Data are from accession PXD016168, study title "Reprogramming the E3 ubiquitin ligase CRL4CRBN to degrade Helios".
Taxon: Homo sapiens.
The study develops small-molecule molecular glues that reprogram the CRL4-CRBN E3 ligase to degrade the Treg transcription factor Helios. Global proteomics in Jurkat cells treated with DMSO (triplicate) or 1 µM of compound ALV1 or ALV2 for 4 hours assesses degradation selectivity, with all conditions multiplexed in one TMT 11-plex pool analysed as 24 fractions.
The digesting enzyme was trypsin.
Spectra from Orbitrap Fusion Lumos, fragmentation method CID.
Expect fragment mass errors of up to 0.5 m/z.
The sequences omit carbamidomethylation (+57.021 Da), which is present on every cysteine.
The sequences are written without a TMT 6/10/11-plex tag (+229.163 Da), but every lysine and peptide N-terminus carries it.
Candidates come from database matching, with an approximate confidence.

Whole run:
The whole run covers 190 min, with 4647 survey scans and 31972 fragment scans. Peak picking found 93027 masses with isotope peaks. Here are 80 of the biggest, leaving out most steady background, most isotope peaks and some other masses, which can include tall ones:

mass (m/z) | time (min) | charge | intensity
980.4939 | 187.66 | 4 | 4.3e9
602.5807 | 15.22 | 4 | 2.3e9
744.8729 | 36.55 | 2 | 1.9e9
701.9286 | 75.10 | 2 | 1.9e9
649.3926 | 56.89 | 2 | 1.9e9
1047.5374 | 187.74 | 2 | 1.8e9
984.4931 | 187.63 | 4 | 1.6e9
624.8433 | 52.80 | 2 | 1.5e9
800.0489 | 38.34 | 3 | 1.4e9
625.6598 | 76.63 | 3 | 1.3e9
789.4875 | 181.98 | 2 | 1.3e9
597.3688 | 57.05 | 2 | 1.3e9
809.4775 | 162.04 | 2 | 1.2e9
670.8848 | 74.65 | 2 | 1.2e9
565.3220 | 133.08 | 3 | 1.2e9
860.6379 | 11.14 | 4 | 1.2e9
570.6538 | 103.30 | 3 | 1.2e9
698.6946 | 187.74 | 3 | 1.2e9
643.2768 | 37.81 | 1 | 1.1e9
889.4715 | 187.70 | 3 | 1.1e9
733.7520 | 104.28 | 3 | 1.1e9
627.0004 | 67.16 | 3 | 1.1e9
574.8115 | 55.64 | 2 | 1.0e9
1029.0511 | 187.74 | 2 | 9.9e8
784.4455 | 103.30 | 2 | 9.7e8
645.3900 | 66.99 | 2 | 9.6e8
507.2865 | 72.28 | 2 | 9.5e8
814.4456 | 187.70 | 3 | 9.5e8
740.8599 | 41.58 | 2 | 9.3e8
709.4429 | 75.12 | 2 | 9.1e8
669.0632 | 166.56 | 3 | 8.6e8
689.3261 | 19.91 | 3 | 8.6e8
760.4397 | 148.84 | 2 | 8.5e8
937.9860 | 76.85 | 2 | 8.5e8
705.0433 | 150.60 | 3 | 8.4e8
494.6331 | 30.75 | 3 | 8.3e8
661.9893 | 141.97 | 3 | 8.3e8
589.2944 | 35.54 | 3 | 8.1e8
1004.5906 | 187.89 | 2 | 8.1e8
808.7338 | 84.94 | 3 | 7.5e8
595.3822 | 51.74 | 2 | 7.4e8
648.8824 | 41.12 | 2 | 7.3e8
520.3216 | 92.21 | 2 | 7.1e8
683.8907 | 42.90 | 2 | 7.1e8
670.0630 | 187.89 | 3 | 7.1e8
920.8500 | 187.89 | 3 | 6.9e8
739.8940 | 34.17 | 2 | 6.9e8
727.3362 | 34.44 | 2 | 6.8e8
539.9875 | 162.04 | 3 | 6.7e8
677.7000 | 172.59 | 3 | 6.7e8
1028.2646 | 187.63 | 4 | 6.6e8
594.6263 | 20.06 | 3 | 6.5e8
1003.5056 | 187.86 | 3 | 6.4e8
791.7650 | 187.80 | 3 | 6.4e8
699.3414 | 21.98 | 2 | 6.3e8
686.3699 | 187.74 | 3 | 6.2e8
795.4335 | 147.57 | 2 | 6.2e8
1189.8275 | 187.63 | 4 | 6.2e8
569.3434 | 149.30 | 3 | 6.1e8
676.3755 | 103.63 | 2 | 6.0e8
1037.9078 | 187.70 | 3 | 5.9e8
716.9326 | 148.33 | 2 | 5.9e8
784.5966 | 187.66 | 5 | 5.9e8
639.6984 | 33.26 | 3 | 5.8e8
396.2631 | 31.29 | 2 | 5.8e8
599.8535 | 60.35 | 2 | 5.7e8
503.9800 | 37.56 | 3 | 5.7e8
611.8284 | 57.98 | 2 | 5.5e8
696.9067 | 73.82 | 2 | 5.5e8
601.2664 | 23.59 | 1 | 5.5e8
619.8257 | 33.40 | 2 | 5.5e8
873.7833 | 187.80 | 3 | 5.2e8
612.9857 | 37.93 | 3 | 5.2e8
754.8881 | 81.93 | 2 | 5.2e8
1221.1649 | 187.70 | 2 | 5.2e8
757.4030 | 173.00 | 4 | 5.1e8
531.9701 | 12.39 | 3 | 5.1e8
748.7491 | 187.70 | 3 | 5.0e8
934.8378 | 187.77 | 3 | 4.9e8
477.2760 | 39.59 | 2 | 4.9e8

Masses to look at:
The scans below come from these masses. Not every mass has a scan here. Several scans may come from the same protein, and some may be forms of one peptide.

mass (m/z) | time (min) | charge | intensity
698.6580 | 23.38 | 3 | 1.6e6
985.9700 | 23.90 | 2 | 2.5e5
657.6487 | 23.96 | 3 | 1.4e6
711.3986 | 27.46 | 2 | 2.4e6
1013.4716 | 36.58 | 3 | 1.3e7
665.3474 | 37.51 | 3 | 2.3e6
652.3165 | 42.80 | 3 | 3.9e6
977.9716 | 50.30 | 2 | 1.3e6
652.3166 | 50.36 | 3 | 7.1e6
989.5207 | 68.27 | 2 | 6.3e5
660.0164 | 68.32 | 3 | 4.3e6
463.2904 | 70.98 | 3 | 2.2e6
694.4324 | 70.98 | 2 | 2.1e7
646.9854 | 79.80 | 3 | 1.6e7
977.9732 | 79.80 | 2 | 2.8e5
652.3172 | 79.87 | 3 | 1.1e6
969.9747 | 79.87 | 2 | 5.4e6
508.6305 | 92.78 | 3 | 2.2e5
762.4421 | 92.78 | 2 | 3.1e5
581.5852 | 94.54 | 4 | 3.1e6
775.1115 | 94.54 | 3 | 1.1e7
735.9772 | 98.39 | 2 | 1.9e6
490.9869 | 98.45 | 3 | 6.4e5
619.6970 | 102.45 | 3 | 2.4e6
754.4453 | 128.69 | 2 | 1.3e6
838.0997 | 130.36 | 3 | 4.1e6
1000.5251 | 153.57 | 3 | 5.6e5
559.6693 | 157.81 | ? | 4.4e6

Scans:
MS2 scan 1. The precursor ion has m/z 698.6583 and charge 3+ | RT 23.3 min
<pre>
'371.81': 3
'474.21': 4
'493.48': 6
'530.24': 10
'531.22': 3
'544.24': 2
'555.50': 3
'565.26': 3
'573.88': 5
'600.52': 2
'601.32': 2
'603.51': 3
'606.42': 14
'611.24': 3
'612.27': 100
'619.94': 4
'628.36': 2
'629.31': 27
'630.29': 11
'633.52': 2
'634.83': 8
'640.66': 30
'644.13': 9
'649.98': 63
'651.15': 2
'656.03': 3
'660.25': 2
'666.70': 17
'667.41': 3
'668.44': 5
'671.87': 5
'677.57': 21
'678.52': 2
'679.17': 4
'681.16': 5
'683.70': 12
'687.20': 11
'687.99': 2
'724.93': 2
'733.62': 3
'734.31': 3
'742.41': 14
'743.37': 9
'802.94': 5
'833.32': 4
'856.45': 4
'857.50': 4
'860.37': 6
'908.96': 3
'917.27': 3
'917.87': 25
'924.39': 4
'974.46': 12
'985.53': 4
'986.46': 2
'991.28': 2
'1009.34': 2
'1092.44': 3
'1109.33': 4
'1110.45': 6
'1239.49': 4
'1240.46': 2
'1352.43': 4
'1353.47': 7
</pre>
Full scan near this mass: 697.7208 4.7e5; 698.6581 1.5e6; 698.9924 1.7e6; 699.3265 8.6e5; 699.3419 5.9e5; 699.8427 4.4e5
Sequence: DGQVINETS(fo)QHHDDLE
Probability: 75%
Other candidates: DGQVINET(fo)SQHHDDLE (confidence 10%)
These differ only in where the modification sits.
Peak identities, assuming the first: 628.36 -> y5, 1109.33 -> y9, 555.50 -> y9^2+, 619.94 -> y10^2+ +E, 1352.43 -> y11 +N, 530.24 -> b3 +DGQ, 629.31 -> b4 +V, 742.41 -> b5 +I, 856.45 -> b6 +N, 985.53 -> b7 +E, 917.87 -> b14^2+, 649.98 -> b15^3+ +L, 612.27 -> b14^3+ or b4-17, 531.22 -> b3 isotope, 630.29 -> b4 isotope, 986.46 -> b7 isotope

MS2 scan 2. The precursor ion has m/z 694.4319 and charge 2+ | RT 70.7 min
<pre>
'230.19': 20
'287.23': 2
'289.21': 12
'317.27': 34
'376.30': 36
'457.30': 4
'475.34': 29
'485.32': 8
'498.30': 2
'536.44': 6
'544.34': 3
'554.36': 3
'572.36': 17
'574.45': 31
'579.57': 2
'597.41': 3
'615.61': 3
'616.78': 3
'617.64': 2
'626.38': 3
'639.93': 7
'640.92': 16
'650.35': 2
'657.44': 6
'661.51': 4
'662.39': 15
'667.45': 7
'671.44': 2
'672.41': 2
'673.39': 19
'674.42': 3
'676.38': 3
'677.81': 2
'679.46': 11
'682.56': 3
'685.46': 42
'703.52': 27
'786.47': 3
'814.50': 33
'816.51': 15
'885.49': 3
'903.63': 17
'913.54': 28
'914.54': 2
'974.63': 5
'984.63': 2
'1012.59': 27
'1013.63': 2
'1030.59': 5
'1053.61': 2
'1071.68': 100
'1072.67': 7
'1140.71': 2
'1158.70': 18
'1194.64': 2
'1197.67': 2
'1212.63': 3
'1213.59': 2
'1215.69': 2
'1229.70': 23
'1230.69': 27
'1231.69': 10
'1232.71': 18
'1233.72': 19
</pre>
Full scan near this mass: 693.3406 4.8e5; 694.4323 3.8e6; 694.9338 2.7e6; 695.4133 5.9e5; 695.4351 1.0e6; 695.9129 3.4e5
Sequence: SPASIEVVK
Probability: 99%
Peak identities: 376.30 -> y1 +K, 475.34 -> y2 +V, 574.45 -> y3 +V, 703.52 -> y4 +E, 816.51 -> y5 +I, 903.63 -> y6 +S, 974.63 -> y7 +A, 1071.68 -> y8 +P, 536.44 -> y8^2+, 317.27 -> b1 +S, 485.32 -> b3 +PA, 572.36 -> b4 +S, 814.50 -> b6 +IE, 913.54 -> b7 +V, 1012.59 -> b8 +V, 1053.61 -> y8-18, 554.36 -> b4-18, 667.45 -> b5-18, 289.21 -> a1, 544.34 -> a4, 657.44 -> a5, 786.47 -> a6, 914.54 -> b7 isotope, 1013.63 -> b8 isotope, 1072.67 -> y8 isotope

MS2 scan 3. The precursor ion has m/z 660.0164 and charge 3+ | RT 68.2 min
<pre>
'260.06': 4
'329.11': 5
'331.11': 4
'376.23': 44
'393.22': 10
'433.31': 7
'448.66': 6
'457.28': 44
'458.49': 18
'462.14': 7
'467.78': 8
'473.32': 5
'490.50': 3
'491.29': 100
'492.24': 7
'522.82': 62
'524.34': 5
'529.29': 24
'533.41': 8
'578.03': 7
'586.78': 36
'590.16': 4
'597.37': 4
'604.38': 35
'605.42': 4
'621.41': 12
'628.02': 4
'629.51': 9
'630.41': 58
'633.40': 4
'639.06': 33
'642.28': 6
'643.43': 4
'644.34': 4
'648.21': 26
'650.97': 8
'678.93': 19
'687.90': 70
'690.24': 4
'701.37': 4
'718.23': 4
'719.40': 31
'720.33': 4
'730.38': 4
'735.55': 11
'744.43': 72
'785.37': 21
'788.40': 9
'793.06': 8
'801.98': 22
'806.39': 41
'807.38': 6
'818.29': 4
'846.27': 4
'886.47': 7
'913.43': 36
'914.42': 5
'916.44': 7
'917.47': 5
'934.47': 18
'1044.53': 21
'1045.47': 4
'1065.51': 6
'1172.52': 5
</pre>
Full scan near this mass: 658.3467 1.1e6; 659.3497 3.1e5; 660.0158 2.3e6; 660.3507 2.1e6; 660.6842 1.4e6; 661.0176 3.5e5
Sequence: DLAQQQMQSDLDK
Probability: 99%
Peak identities: 376.23 -> y1 +K, 491.29 -> y2 +D, 604.38 -> y3 +L, 719.40 -> y4 +D, 806.39 -> y5 +S, 934.47 -> y6 +Q, 467.78 -> y6^2+, 1065.51 -> y7 +M, 533.41 -> y7^2+, 597.37 -> y8^2+ +Q, 529.29 -> b3 +DLA, 785.37 -> b5 +QQ, 393.22 -> b5^2+, 913.43 -> b6 +Q, 457.28 -> b6^2+, 1044.53 -> b7 +M, 522.82 -> b7^2+, 1172.52 -> b8 +Q, 586.78 -> b8^2+, 630.41 -> b9^2+ +S, 687.90 -> b10^2+ +D, 744.43 -> b11^2+ +L, 801.98 -> b12^2+ +D, 473.32 -> y2-18, 701.37 -> y4-18, 788.40 -> y5-18, 916.44 -> y6-18, 621.41 -> b9-18^2+, 678.93 -> b10-18^2+, 735.55 -> b11-18^2+, 492.24 -> y2 isotope, 605.42 -> y3 isotope, 720.33 -> y4 isotope, 807.38 -> y5 isotope, 914.42 -> b6 isotope, 1045.47 -> b7 isotope

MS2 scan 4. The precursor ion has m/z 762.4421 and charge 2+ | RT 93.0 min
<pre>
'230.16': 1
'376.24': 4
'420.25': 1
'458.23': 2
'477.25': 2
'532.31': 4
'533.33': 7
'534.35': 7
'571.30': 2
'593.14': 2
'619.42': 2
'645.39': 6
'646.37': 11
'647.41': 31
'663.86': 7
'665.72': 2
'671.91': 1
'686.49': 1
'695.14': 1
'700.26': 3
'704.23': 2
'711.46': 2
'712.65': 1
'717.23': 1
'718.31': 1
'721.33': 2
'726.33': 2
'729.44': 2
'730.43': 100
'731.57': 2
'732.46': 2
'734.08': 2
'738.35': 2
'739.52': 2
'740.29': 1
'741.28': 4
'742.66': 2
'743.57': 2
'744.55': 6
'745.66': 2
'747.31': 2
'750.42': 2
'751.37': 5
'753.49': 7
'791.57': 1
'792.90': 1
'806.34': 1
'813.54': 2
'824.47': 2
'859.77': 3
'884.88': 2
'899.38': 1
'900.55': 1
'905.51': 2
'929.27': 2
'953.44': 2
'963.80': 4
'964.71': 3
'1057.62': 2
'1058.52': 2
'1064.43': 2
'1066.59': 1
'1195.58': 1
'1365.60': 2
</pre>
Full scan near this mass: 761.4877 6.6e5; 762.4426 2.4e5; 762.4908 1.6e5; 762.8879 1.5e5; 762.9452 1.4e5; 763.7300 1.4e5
Sequence: VELELSM(ox)TK
Probability: 90%
Peak identities: 376.24 -> y1 +K, 477.25 -> y2 +T, 700.26 -> b4, 813.54 -> b5 +L, 753.49 -> prec-18^2+

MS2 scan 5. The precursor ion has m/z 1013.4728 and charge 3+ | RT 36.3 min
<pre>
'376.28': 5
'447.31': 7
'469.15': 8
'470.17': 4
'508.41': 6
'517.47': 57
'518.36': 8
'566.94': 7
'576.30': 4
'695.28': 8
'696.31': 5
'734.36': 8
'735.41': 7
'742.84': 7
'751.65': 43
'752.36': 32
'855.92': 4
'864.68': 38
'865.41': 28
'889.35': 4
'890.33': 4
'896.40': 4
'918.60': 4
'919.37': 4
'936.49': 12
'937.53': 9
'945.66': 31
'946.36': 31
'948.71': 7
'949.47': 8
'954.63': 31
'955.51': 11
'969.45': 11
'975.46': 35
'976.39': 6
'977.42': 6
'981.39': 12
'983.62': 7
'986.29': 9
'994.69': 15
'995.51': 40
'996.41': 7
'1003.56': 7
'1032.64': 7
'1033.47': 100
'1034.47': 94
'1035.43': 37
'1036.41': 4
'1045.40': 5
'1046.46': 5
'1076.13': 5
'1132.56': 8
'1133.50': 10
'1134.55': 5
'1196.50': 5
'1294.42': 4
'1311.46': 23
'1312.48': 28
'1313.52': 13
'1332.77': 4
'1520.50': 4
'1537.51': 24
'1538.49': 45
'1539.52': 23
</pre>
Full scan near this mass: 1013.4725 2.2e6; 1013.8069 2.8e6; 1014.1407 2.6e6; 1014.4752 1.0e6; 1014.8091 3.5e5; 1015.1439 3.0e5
Sequence: QENSSNSS(ph)PAPEPNSAVPSDGTEAK
Probability: 80%
Other candidates: QENS(ph)SNSSPAPEPNSAVPSDGTEAK (confidence 5%); QENSSNS(ph)SPAPEPNSAVPSDGTEAK (confidence 5%)
These differ only in where the modification sits.
Peak identities, assuming the first: 376.28 -> y1 +K, 447.31 -> y2 +A, 576.30 -> y3 +E, 734.36 -> y5 +GT, 936.49 -> y7 +SD, 1033.47 -> y8 +P, 517.47 -> y8^2+, 566.94 -> y9^2+ +V, 751.65 -> y13^2+, 864.68 -> y15^2+ +PE, 948.71 -> y17^2+ +PA, 889.35 -> b6, 1311.46 -> b10, 1537.51 -> b12 +PE, 919.37 -> y7-17, 1045.40 -> b8-98, 1294.42 -> b10-17, 994.69 -> b17-18^2+, 1046.46 -> b19-98^2+, 469.15 -> b2-18 or y7^2+

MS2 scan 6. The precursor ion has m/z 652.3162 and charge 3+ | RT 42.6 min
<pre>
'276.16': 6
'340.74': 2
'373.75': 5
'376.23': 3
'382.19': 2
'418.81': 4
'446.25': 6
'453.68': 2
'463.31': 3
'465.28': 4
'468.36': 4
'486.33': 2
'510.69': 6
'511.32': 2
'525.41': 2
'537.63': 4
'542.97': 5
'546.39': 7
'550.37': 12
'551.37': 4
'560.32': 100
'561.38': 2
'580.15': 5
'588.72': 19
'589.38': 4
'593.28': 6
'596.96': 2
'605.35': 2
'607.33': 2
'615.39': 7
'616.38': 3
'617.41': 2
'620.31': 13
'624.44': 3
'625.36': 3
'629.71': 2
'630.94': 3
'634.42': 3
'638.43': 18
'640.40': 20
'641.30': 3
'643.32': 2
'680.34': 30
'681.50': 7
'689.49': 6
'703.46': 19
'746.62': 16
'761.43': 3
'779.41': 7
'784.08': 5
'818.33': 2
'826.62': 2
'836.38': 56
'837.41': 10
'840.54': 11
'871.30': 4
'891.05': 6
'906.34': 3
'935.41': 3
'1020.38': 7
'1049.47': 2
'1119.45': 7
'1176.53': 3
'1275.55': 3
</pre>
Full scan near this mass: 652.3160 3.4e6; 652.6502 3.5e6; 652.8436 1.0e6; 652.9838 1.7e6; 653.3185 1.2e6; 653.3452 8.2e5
Sequence: QEQMCNVGVSM(ox)GLTR
Probability: 99%
Peak identities: 276.16 -> y2 +TR, 446.25 -> y4 +GL, 593.28 -> y5 +M(ox), 680.34 -> y6 +S, 779.41 -> y7 +V, 836.38 -> y8 +G, 418.81 -> y8^2+, 935.41 -> y9 +V, 468.36 -> y9^2+, 1049.47 -> y10 +N, 525.41 -> y10^2+, 615.39 -> b3 +QEQ, 906.34 -> b5 +MC, 1020.38 -> b6 +N, 1119.45 -> b7 +V, 560.32 -> b7^2+, 1176.53 -> b8 +G, 588.72 -> b8^2+, 1275.55 -> b9 +V, 638.43 -> b9^2+, 840.54 -> b13^2+, 891.05 -> b14^2+ +T, 761.43 -> y7-18, 746.62 -> b11-18^2+, 616.38 -> b3 isotope, 681.50 -> y6 isotope, 837.41 -> y8 isotope

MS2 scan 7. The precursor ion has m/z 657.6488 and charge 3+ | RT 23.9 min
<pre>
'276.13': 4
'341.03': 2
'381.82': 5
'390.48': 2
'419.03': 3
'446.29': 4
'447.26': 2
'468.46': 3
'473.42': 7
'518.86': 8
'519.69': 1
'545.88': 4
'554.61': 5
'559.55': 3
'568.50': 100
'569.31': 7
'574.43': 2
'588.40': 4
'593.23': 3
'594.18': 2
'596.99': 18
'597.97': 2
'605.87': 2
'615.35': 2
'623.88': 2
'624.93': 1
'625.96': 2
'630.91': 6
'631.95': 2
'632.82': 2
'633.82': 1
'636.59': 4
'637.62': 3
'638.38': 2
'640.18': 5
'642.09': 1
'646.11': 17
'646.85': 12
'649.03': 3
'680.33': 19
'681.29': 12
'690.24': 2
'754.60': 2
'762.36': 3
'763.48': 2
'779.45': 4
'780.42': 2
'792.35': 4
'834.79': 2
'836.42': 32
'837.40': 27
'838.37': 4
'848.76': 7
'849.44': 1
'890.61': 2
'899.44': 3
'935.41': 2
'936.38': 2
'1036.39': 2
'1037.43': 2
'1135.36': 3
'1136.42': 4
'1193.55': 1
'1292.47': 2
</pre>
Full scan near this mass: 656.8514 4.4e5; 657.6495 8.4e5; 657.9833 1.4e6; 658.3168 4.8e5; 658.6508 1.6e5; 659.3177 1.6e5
Relative to scan 6, the neutral mass is about 16.00 Da heavier. Shared peaks include that scan's y2, y4, y5, y6, y7, y8, y9 and y9^2+. Shifted by that mass, divided by the ion's charge: that scan's b6 to 1036.39, b7 to 1135.36, b7^2+ to 568.50, b8^2+ to 596.99, b9^2+ to 646.11.
Sequence: QEQM(ox)CNVGVSM(ox)GLTR
Probability: 99%
Peak identities: 276.13 -> y2 +TR, 446.29 -> y4 +GL, 593.23 -> y5 +M(ox), 680.33 -> y6 +S, 779.45 -> y7 +V, 836.42 -> y8 +G, 935.41 -> y9 +V, 468.46 -> y9^2+, 615.35 -> b3 +QEQ, 762.36 -> b4 +M(ox), 1036.39 -> b6 +CN, 1135.36 -> b7 +V, 568.50 -> b7^2+, 596.99 -> b8^2+ +G, 646.11 -> b9^2+ +V, 780.42 -> y7 isotope

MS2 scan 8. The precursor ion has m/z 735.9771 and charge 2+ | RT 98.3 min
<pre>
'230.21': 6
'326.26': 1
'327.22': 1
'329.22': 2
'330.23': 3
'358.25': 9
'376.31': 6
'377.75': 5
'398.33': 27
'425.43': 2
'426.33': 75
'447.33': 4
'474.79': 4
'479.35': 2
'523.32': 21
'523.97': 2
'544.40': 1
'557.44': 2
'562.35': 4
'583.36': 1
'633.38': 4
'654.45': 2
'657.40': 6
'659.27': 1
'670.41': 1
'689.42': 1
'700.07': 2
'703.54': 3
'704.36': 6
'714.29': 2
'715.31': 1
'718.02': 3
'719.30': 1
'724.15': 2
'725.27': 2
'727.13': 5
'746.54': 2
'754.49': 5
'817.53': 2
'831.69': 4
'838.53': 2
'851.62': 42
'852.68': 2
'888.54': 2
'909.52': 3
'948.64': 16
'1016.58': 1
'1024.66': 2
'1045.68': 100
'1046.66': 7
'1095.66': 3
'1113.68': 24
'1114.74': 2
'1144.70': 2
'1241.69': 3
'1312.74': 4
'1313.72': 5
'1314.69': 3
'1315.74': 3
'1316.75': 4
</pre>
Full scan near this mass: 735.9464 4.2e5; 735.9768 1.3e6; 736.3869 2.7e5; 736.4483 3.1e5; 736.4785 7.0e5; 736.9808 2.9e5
Sequence: PVPPPPPIAK
Probability: 99%
Peak identities: 376.31 -> y1 +K, 447.33 -> y2 +A, 657.40 -> y4 +PI, 754.49 -> y5 +P, 377.75 -> y5^2+, 851.62 -> y6 +P, 948.64 -> y7 +P, 474.79 -> y7^2+, 1045.68 -> y8 +P, 327.22 -> b1 +P, 426.33 -> b2 +V, 523.32 -> b3 +P, 1024.66 -> b8, 1095.66 -> b9 +A, 358.25 -> y1-18, 398.33 -> a2, 727.13 -> prec-18^2+, 852.68 -> y6 isotope, 1046.66 -> y8 isotope

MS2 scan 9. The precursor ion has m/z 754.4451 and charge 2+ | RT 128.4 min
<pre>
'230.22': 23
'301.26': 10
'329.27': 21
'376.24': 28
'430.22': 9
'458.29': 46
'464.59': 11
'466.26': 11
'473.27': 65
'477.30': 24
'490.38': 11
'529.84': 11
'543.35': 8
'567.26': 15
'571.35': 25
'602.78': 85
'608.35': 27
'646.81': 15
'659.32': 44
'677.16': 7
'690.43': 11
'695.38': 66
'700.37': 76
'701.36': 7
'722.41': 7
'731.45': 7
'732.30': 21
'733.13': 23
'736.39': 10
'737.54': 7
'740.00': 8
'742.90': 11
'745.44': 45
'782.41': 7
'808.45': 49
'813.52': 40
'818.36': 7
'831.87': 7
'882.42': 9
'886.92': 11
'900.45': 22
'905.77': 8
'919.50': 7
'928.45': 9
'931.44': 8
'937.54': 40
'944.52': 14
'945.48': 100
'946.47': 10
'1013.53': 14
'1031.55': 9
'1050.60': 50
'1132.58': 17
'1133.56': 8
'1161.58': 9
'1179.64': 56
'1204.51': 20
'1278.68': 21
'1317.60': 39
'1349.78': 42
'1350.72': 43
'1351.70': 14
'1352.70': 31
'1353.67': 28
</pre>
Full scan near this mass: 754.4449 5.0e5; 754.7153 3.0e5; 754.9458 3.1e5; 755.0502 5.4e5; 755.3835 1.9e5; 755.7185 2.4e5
Compared with scan 4, the neutral mass is about 15.99 Da lighter. Shared peaks include that scan's b4, b5, y1 and y2.
Sequence: VELELSMTK
Probability: 99%
Peak identities: 376.24 -> y1 +K, 477.30 -> y2 +T, 608.35 -> y3 +M, 695.38 -> y4 +S, 808.45 -> y5 +L, 937.54 -> y6 +E, 1050.60 -> y7 +L, 1179.64 -> y8 +E, 329.27 -> b1 +V, 458.29 -> b2 +E, 571.35 -> b3 +L, 700.37 -> b4 +E, 813.52 -> b5 +L, 900.45 -> b6 +S, 1031.55 -> b7 +M, 1132.58 -> b8 +T, 919.50 -> y6-18, 1161.58 -> y8-18, 882.42 -> b6-18, 1013.53 -> b7-18, 301.26 -> a1, 430.22 -> a2, 543.35 -> a3, 745.44 -> prec-18^2+, 701.36 -> b4 isotope, 1133.56 -> b8 isotope

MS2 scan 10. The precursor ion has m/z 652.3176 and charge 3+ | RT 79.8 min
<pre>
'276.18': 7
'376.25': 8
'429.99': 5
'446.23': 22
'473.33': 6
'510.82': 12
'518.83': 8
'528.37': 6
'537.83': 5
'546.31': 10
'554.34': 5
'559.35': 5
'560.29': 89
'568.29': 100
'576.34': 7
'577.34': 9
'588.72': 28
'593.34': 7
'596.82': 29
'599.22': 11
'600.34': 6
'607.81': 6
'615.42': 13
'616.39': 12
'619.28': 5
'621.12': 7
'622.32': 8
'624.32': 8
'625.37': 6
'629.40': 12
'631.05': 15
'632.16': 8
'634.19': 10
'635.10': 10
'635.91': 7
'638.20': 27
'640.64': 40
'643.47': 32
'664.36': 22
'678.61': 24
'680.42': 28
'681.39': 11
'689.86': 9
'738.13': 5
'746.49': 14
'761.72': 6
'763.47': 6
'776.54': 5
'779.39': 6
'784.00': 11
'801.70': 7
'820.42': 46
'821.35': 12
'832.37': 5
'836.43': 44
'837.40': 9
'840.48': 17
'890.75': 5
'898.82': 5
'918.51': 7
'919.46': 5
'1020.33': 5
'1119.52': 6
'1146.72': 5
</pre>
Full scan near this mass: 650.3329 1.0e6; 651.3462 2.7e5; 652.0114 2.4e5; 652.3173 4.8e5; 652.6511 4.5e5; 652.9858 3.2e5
The same precursor as scan 6, but 37 min later. Recurring here: that scan's b9^2+, b13^2+, y2, y4, y5, y6, y7 and y8.
Sequence: QEQMCNVGVSM(ox)GLTR
Probability: 98%
Peak identities: 276.18 -> y2 +TR, 446.23 -> y4 +GL, 593.34 -> y5 +M(ox), 680.42 -> y6 +S, 779.39 -> y7 +V, 836.43 -> y8 +G, 615.42 -> b3 +QEQ, 746.49 -> b4 +M, 1020.33 -> b6 +CN, 510.82 -> b6^2+, 1119.52 -> b7 +V, 560.29 -> b7^2+, 588.72 -> b8^2+ +G, 638.20 -> b9^2+ +V, 784.00 -> b12^2+ +SM(ox)G, 840.48 -> b13^2+ +L, 576.34 -> y5-17, 629.40 -> b9-18^2+, 681.39 -> y6 isotope, 837.40 -> y8 isotope

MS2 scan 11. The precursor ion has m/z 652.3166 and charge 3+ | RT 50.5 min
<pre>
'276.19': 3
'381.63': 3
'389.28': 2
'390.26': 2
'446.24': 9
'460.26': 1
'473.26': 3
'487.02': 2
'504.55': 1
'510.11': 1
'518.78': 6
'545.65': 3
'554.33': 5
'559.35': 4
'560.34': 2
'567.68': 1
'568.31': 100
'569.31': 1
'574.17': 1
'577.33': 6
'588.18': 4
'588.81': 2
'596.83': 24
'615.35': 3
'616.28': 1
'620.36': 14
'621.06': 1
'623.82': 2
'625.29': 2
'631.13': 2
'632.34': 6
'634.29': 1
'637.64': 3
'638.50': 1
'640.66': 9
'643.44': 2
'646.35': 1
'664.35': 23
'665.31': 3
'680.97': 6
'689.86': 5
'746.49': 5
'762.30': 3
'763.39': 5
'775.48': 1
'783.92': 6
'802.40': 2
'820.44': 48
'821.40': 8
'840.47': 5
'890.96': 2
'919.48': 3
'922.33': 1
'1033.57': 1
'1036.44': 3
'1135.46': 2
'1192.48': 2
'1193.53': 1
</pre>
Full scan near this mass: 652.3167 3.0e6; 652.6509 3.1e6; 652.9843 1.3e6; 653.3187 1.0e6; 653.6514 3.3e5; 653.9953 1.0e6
Same precursor as scan 6, but 8 min later. A modification may sit on another residue here, which would move the fragments between the two sites. The peaks in common include that scan's b3, b13^2+, b14^2+, y2 and y4.
Sequence: QEQM(ox)CNVGVSMGLTR
Probability: 99%
Peak identities: 276.19 -> y2 +TR, 446.24 -> y4 +GL, 577.33 -> y5 +M, 664.35 -> y6 +S, 763.39 -> y7 +V, 820.44 -> y8 +G, 919.48 -> y9 +V, 1033.57 -> y10 +N, 615.35 -> b3 +QEQ, 762.30 -> b4 +M(ox), 1036.44 -> b6 +CN, 1135.46 -> b7 +V, 568.31 -> b7^2+, 1192.48 -> b8 +G, 596.83 -> b8^2+, 689.86 -> b10^2+ +VS, 783.92 -> b12^2+ +MG, 840.47 -> b13^2+ +L, 890.96 -> b14^2+ +T, 680.97 -> b10-18^2+, 616.28 -> b3 isotope, 665.31 -> y6 isotope, 821.40 -> y8 isotope

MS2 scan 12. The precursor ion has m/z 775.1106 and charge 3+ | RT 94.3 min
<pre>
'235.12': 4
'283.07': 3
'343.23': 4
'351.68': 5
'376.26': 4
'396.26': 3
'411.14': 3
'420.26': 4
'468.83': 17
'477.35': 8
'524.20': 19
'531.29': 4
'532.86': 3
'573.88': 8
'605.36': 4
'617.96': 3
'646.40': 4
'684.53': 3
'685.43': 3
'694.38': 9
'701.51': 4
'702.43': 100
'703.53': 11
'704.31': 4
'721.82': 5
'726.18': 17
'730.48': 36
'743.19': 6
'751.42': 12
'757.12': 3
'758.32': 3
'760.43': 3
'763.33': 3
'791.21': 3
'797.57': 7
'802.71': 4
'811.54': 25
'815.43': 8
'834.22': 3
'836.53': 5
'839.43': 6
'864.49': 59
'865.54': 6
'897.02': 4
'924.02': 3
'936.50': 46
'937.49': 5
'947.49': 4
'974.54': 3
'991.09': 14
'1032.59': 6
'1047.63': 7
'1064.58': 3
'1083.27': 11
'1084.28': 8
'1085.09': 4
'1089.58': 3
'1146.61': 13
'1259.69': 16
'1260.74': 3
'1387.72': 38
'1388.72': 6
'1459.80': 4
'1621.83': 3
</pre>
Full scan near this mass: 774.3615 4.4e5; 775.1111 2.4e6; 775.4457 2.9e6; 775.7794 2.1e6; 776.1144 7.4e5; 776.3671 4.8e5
Sequence: ISTYGLPAGGIQPHPQTK
Probability: 99%
Peak identities: 376.26 -> y1 +K, 477.35 -> y2 +T, 605.36 -> y3 +Q, 702.43 -> y4 +P, 351.68 -> y4^2+, 839.43 -> y5 +H, 420.26 -> y5^2+, 936.50 -> y6 +P, 468.83 -> y6^2+, 1064.58 -> y7 +Q, 532.86 -> y7^2+, 617.96 -> y9^2+ +GI, 646.40 -> y10^2+ +G, 1459.80 -> y12 +PA, 730.48 -> y12^2+, 815.43 -> y14^2+ +GL, 897.02 -> y15^2+ +Y, 947.49 -> y16^2+ +T, 991.09 -> y17^2+ +S, 343.23 -> b1 +I, 531.29 -> b3 +ST, 751.42 -> b5 +YG, 864.49 -> b6 +L, 1032.59 -> b8 +PA, 1089.58 -> b9 +G, 1146.61 -> b10 +G, 573.88 -> b10^2+, 1259.69 -> b11 +I, 1387.72 -> b12 +Q, 1621.83 -> b14 +PH, 811.54 -> b14^2+, 924.02 -> b16^2+ +PQ, 974.54 -> b17^2+ +T, 1047.63 -> y7-17, 836.53 -> a6, 694.38 -> b4 or b12^2+, 703.53 -> y4 isotope, 865.54 -> b6 isotope, 937.49 -> y6 isotope, 1260.74 -> b11 isotope, 1388.72 -> b12 isotope

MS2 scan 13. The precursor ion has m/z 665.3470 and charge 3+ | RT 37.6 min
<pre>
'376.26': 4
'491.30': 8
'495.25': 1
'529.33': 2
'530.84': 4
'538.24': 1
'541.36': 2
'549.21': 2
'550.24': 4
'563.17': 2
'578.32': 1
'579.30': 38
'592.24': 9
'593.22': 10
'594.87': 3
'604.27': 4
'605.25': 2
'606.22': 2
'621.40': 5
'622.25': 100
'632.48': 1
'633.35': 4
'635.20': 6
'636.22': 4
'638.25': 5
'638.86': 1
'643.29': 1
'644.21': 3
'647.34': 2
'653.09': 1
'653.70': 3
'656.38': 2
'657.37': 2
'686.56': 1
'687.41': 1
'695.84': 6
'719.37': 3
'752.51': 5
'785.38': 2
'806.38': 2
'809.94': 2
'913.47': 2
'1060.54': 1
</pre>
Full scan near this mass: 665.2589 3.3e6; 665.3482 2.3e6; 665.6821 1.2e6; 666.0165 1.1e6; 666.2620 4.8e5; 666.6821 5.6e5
Against scan 3, this peptide measures about 15.99 Da heavier. Recurring here: that scan's b3, b5, b6, y1, y2, y3, y4 and y5. Moved by the same mass, divided by the ion's charge: that scan's b7^2+ to 530.84, b8^2+ to 594.87, b9^2+ to 638.25, b10^2+ to 695.84, b11^2+ to 752.51.
Sequence: DLAQQQM(ox)QSDLDK
Probability: 90%
Peak identities: 376.26 -> y1 +K, 491.30 -> y2 +D, 604.27 -> y3 +L, 719.37 -> y4 +D, 806.38 -> y5 +S, 529.33 -> b3 +DLA, 785.38 -> b5 +QQ, 913.47 -> b6 +Q, 530.84 -> b7^2+ +M(ox), 594.87 -> b8^2+ +Q, 638.25 -> b9^2+ +S, 695.84 -> b10^2+ +D, 752.51 -> b11^2+ +L, 809.94 -> b12^2+ +D, 605.25 -> y3 isotope

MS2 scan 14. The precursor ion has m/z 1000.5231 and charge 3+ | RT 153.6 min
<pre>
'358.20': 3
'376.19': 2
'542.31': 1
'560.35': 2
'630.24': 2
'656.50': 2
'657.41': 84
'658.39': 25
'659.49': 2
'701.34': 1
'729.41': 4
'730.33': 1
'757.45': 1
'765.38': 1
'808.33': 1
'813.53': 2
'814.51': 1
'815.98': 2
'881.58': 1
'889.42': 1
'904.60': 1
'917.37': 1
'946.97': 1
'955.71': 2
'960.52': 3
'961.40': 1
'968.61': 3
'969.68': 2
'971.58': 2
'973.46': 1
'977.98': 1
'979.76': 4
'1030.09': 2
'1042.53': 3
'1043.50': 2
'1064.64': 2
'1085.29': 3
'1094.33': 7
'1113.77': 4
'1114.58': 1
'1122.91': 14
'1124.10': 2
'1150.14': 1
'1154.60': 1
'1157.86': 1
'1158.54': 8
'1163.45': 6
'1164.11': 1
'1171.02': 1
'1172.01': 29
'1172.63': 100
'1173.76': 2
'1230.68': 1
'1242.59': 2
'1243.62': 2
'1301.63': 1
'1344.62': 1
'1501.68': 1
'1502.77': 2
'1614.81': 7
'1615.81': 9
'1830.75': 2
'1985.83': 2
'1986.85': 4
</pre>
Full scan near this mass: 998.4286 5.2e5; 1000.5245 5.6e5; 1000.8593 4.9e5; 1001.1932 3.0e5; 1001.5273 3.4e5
Sequence: QPSGDSGLAAETSAISQDLEGVPPSK
Probability: 99%
Peak identities: 657.41 -> y4, 813.53 -> y6 +GV, 979.76 -> y17^2+, 358.20 -> b1 +Q, 1042.53 -> b9, 1242.59 -> b11 +AE, 1501.68 -> b14 +TSA, 1614.81 -> b15 +I, 1094.33 -> b20^2+, 1122.91 -> b21^2+ +G, 1172.01 -> b22^2+ +V, 1085.29 -> b20-18^2+, 658.39 -> y4 isotope, 814.51 -> y6 isotope, 1043.50 -> b9 isotope, 1243.62 -> b11 isotope

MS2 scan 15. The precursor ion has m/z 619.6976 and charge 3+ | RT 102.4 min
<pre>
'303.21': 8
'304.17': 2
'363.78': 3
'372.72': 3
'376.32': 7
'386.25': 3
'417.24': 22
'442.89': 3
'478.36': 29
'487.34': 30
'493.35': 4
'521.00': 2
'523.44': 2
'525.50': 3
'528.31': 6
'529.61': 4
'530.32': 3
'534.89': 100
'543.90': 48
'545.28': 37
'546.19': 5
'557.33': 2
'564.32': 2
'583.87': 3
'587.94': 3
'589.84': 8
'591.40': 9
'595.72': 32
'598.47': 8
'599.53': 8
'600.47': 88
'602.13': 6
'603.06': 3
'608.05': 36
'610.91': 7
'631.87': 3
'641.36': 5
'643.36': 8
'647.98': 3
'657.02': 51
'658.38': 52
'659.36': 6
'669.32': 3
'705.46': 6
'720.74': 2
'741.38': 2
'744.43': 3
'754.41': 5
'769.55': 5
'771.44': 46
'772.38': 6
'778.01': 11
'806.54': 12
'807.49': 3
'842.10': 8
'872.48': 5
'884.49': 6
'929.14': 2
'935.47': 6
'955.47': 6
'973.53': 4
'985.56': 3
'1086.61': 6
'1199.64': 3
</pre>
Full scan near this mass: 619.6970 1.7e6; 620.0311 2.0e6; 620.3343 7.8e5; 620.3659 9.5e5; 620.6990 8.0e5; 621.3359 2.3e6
Sequence: QATLTQTLLIQNGAR
Probability: 99%
Peak identities: 303.21 -> y3 +GAR, 417.24 -> y4 +N, 545.28 -> y5 +Q, 658.38 -> y6 +I, 771.44 -> y7 +L, 386.25 -> y7^2+, 884.49 -> y8 +L, 442.89 -> y8^2+, 985.56 -> y9 +T, 493.35 -> y9^2+, 557.33 -> y10^2+ +Q, 608.05 -> y11^2+ +T, 530.32 -> b3 +QAT, 643.36 -> b4 +L, 744.43 -> b5 +T, 872.48 -> b6 +Q, 973.53 -> b7 +T, 487.34 -> b7^2+, 1086.61 -> b8 +L, 543.90 -> b8^2+, 1199.64 -> b9 +L, 600.47 -> b9^2+, 657.02 -> b10^2+ +I, 778.01 -> b12^2+ +QN, 806.54 -> b13^2+ +G, 842.10 -> b14^2+ +A, 528.31 -> y5-17, 641.36 -> y6-17, 478.36 -> b7-18^2+, 534.89 -> b8-18^2+, 591.40 -> b9-18^2+, 546.19 -> y5 isotope, 659.36 -> y6 isotope, 772.38 -> y7 isotope

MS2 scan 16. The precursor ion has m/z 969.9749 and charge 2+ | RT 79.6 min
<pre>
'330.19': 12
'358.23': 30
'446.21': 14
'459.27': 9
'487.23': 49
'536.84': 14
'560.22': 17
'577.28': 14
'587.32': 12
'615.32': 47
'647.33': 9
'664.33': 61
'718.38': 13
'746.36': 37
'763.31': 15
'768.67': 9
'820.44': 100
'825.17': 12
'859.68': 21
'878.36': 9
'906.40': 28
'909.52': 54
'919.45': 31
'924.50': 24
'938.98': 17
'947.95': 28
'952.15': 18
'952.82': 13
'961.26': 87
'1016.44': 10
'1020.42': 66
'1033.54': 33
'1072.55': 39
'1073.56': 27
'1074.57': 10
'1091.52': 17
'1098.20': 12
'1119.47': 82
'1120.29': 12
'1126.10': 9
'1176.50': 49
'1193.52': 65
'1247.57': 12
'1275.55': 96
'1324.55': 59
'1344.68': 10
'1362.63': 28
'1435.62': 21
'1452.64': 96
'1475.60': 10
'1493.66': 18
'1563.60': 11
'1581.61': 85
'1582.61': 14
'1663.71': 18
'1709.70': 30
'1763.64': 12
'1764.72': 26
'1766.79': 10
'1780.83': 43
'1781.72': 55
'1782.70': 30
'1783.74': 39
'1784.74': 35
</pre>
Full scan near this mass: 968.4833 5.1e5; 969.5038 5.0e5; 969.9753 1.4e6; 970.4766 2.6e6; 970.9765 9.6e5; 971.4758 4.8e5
Compared with scan 6, the neutral mass is about 15.99 Da lighter. The peaks in common include scan 6's b3, b5, b6, b7, b8, b9 and y4. Moved by the same mass: scan 6's y5 to 577.28, y6 to 664.33, y7 to 763.31, y8 to 820.44, y9 to 919.45.
Sequence: QEQMCNVGVSMGLTR
Probability: 99%
Peak identities: 446.21 -> y4, 577.28 -> y5 +M, 664.33 -> y6 +S, 763.31 -> y7 +V, 820.44 -> y8 +G, 919.45 -> y9 +V, 1033.54 -> y10 +N, 1193.52 -> y11 +C, 1324.55 -> y12 +M, 1452.64 -> y13 +Q, 1581.61 -> y14 +E, 358.23 -> b1 +Q, 487.23 -> b2 +E, 615.32 -> b3 +Q, 746.36 -> b4 +M, 906.40 -> b5 +C, 1020.42 -> b6 +N, 1119.47 -> b7 +V, 1176.50 -> b8 +G, 1275.55 -> b9 +V, 1362.63 -> b10 +S, 1493.66 -> b11 +M, 1663.71 -> b13 +GL, 1764.72 -> b14 +T, 560.22 -> y5-17, 647.33 -> y6-17, 1016.44 -> y10-17, 1435.62 -> y13-17, 1563.60 -> y14-18, 1344.68 -> b10-18, 1475.60 -> b11-18, 330.19 -> a1, 459.27 -> a2, 587.32 -> a3, 718.38 -> a4, 878.36 -> a5, 1091.52 -> a7, 1247.57 -> a9, 961.26 -> prec-18^2+, 1120.29 -> b7 isotope, 1582.61 -> y14 isotope

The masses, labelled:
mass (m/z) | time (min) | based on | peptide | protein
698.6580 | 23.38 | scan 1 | DGQVINETS(fo)QHHDDLE (site uncertain) | VIM
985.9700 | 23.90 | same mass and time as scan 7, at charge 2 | QEQM(ox)CNVGVSM(ox)GLTR | GNL3
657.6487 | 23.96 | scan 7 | QEQM(ox)CNVGVSM(ox)GLTR | GNL3
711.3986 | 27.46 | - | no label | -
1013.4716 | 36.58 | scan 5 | QENSSNSS(ph)PAPEPNSAVPSDGTEAK (site uncertain) | BCL7A
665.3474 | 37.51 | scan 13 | DLAQQQM(ox)QSDLDK | CROCC
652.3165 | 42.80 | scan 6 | QEQMCNVGVSM(ox)GLTR | GNL3
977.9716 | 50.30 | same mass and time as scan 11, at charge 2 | QEQM(ox)CNVGVSMGLTR | GNL3
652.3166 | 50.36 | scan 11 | QEQM(ox)CNVGVSMGLTR | GNL3
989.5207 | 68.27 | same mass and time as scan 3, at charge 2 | DLAQQQMQSDLDK | CROCC
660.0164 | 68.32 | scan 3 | DLAQQQMQSDLDK | CROCC
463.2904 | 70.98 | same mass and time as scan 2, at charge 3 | SPASIEVVK | GNL3
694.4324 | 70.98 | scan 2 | SPASIEVVK | GNL3
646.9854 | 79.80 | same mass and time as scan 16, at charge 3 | QEQMCNVGVSMGLTR | GNL3
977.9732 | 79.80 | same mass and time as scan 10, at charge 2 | QEQMCNVGVSM(ox)GLTR | GNL3
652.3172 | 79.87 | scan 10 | QEQMCNVGVSM(ox)GLTR | GNL3
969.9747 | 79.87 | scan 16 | QEQMCNVGVSMGLTR | GNL3
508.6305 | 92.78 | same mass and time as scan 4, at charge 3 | VELELSM(ox)TK | CROCC
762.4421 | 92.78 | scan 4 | VELELSM(ox)TK | CROCC
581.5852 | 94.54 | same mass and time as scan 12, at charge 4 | ISTYGLPAGGIQPHPQTK | CD2AP
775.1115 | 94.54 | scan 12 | ISTYGLPAGGIQPHPQTK | CD2AP
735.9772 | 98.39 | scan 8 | PVPPPPPIAK | CD2AP
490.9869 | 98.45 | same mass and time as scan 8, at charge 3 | PVPPPPPIAK | CD2AP
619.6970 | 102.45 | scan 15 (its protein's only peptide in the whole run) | QATLTQTLLIQNGAR | ITGA5 (rests on one peptide)
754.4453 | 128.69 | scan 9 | VELELSMTK | CROCC
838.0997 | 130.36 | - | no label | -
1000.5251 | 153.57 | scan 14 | QPSGDSGLAAETSAISQDLEGVPPSK | BCL7A
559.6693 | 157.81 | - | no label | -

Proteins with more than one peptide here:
- Scans 2, 6, 7, 10, 11 and 16: 2 peptides of Guanine nucleotide-binding protein-like 3 (GNL3, Q9BVP2). These scans cover residues 276-290 and 324-332 of its 549 residues.
- Scans 3, 4, 9 and 13: 2 peptides of Rootletin (CROCC, Q5TZA2). These scans cover residues 380-392 and 718-726 of its 2017 residues.
- Scans 5 and 14: 2 peptides of B-cell CLL/lymphoma 7 protein family member A (BCL7A, Q4VC05). These scans cover residues 107-131 and 171-196 of its 210 residues.
- Scans 8 and 12: 2 peptides of CD2-associated protein (CD2AP, Q9Y5K6). These scans cover residues 85-102 and 416-425 of its 639 residues.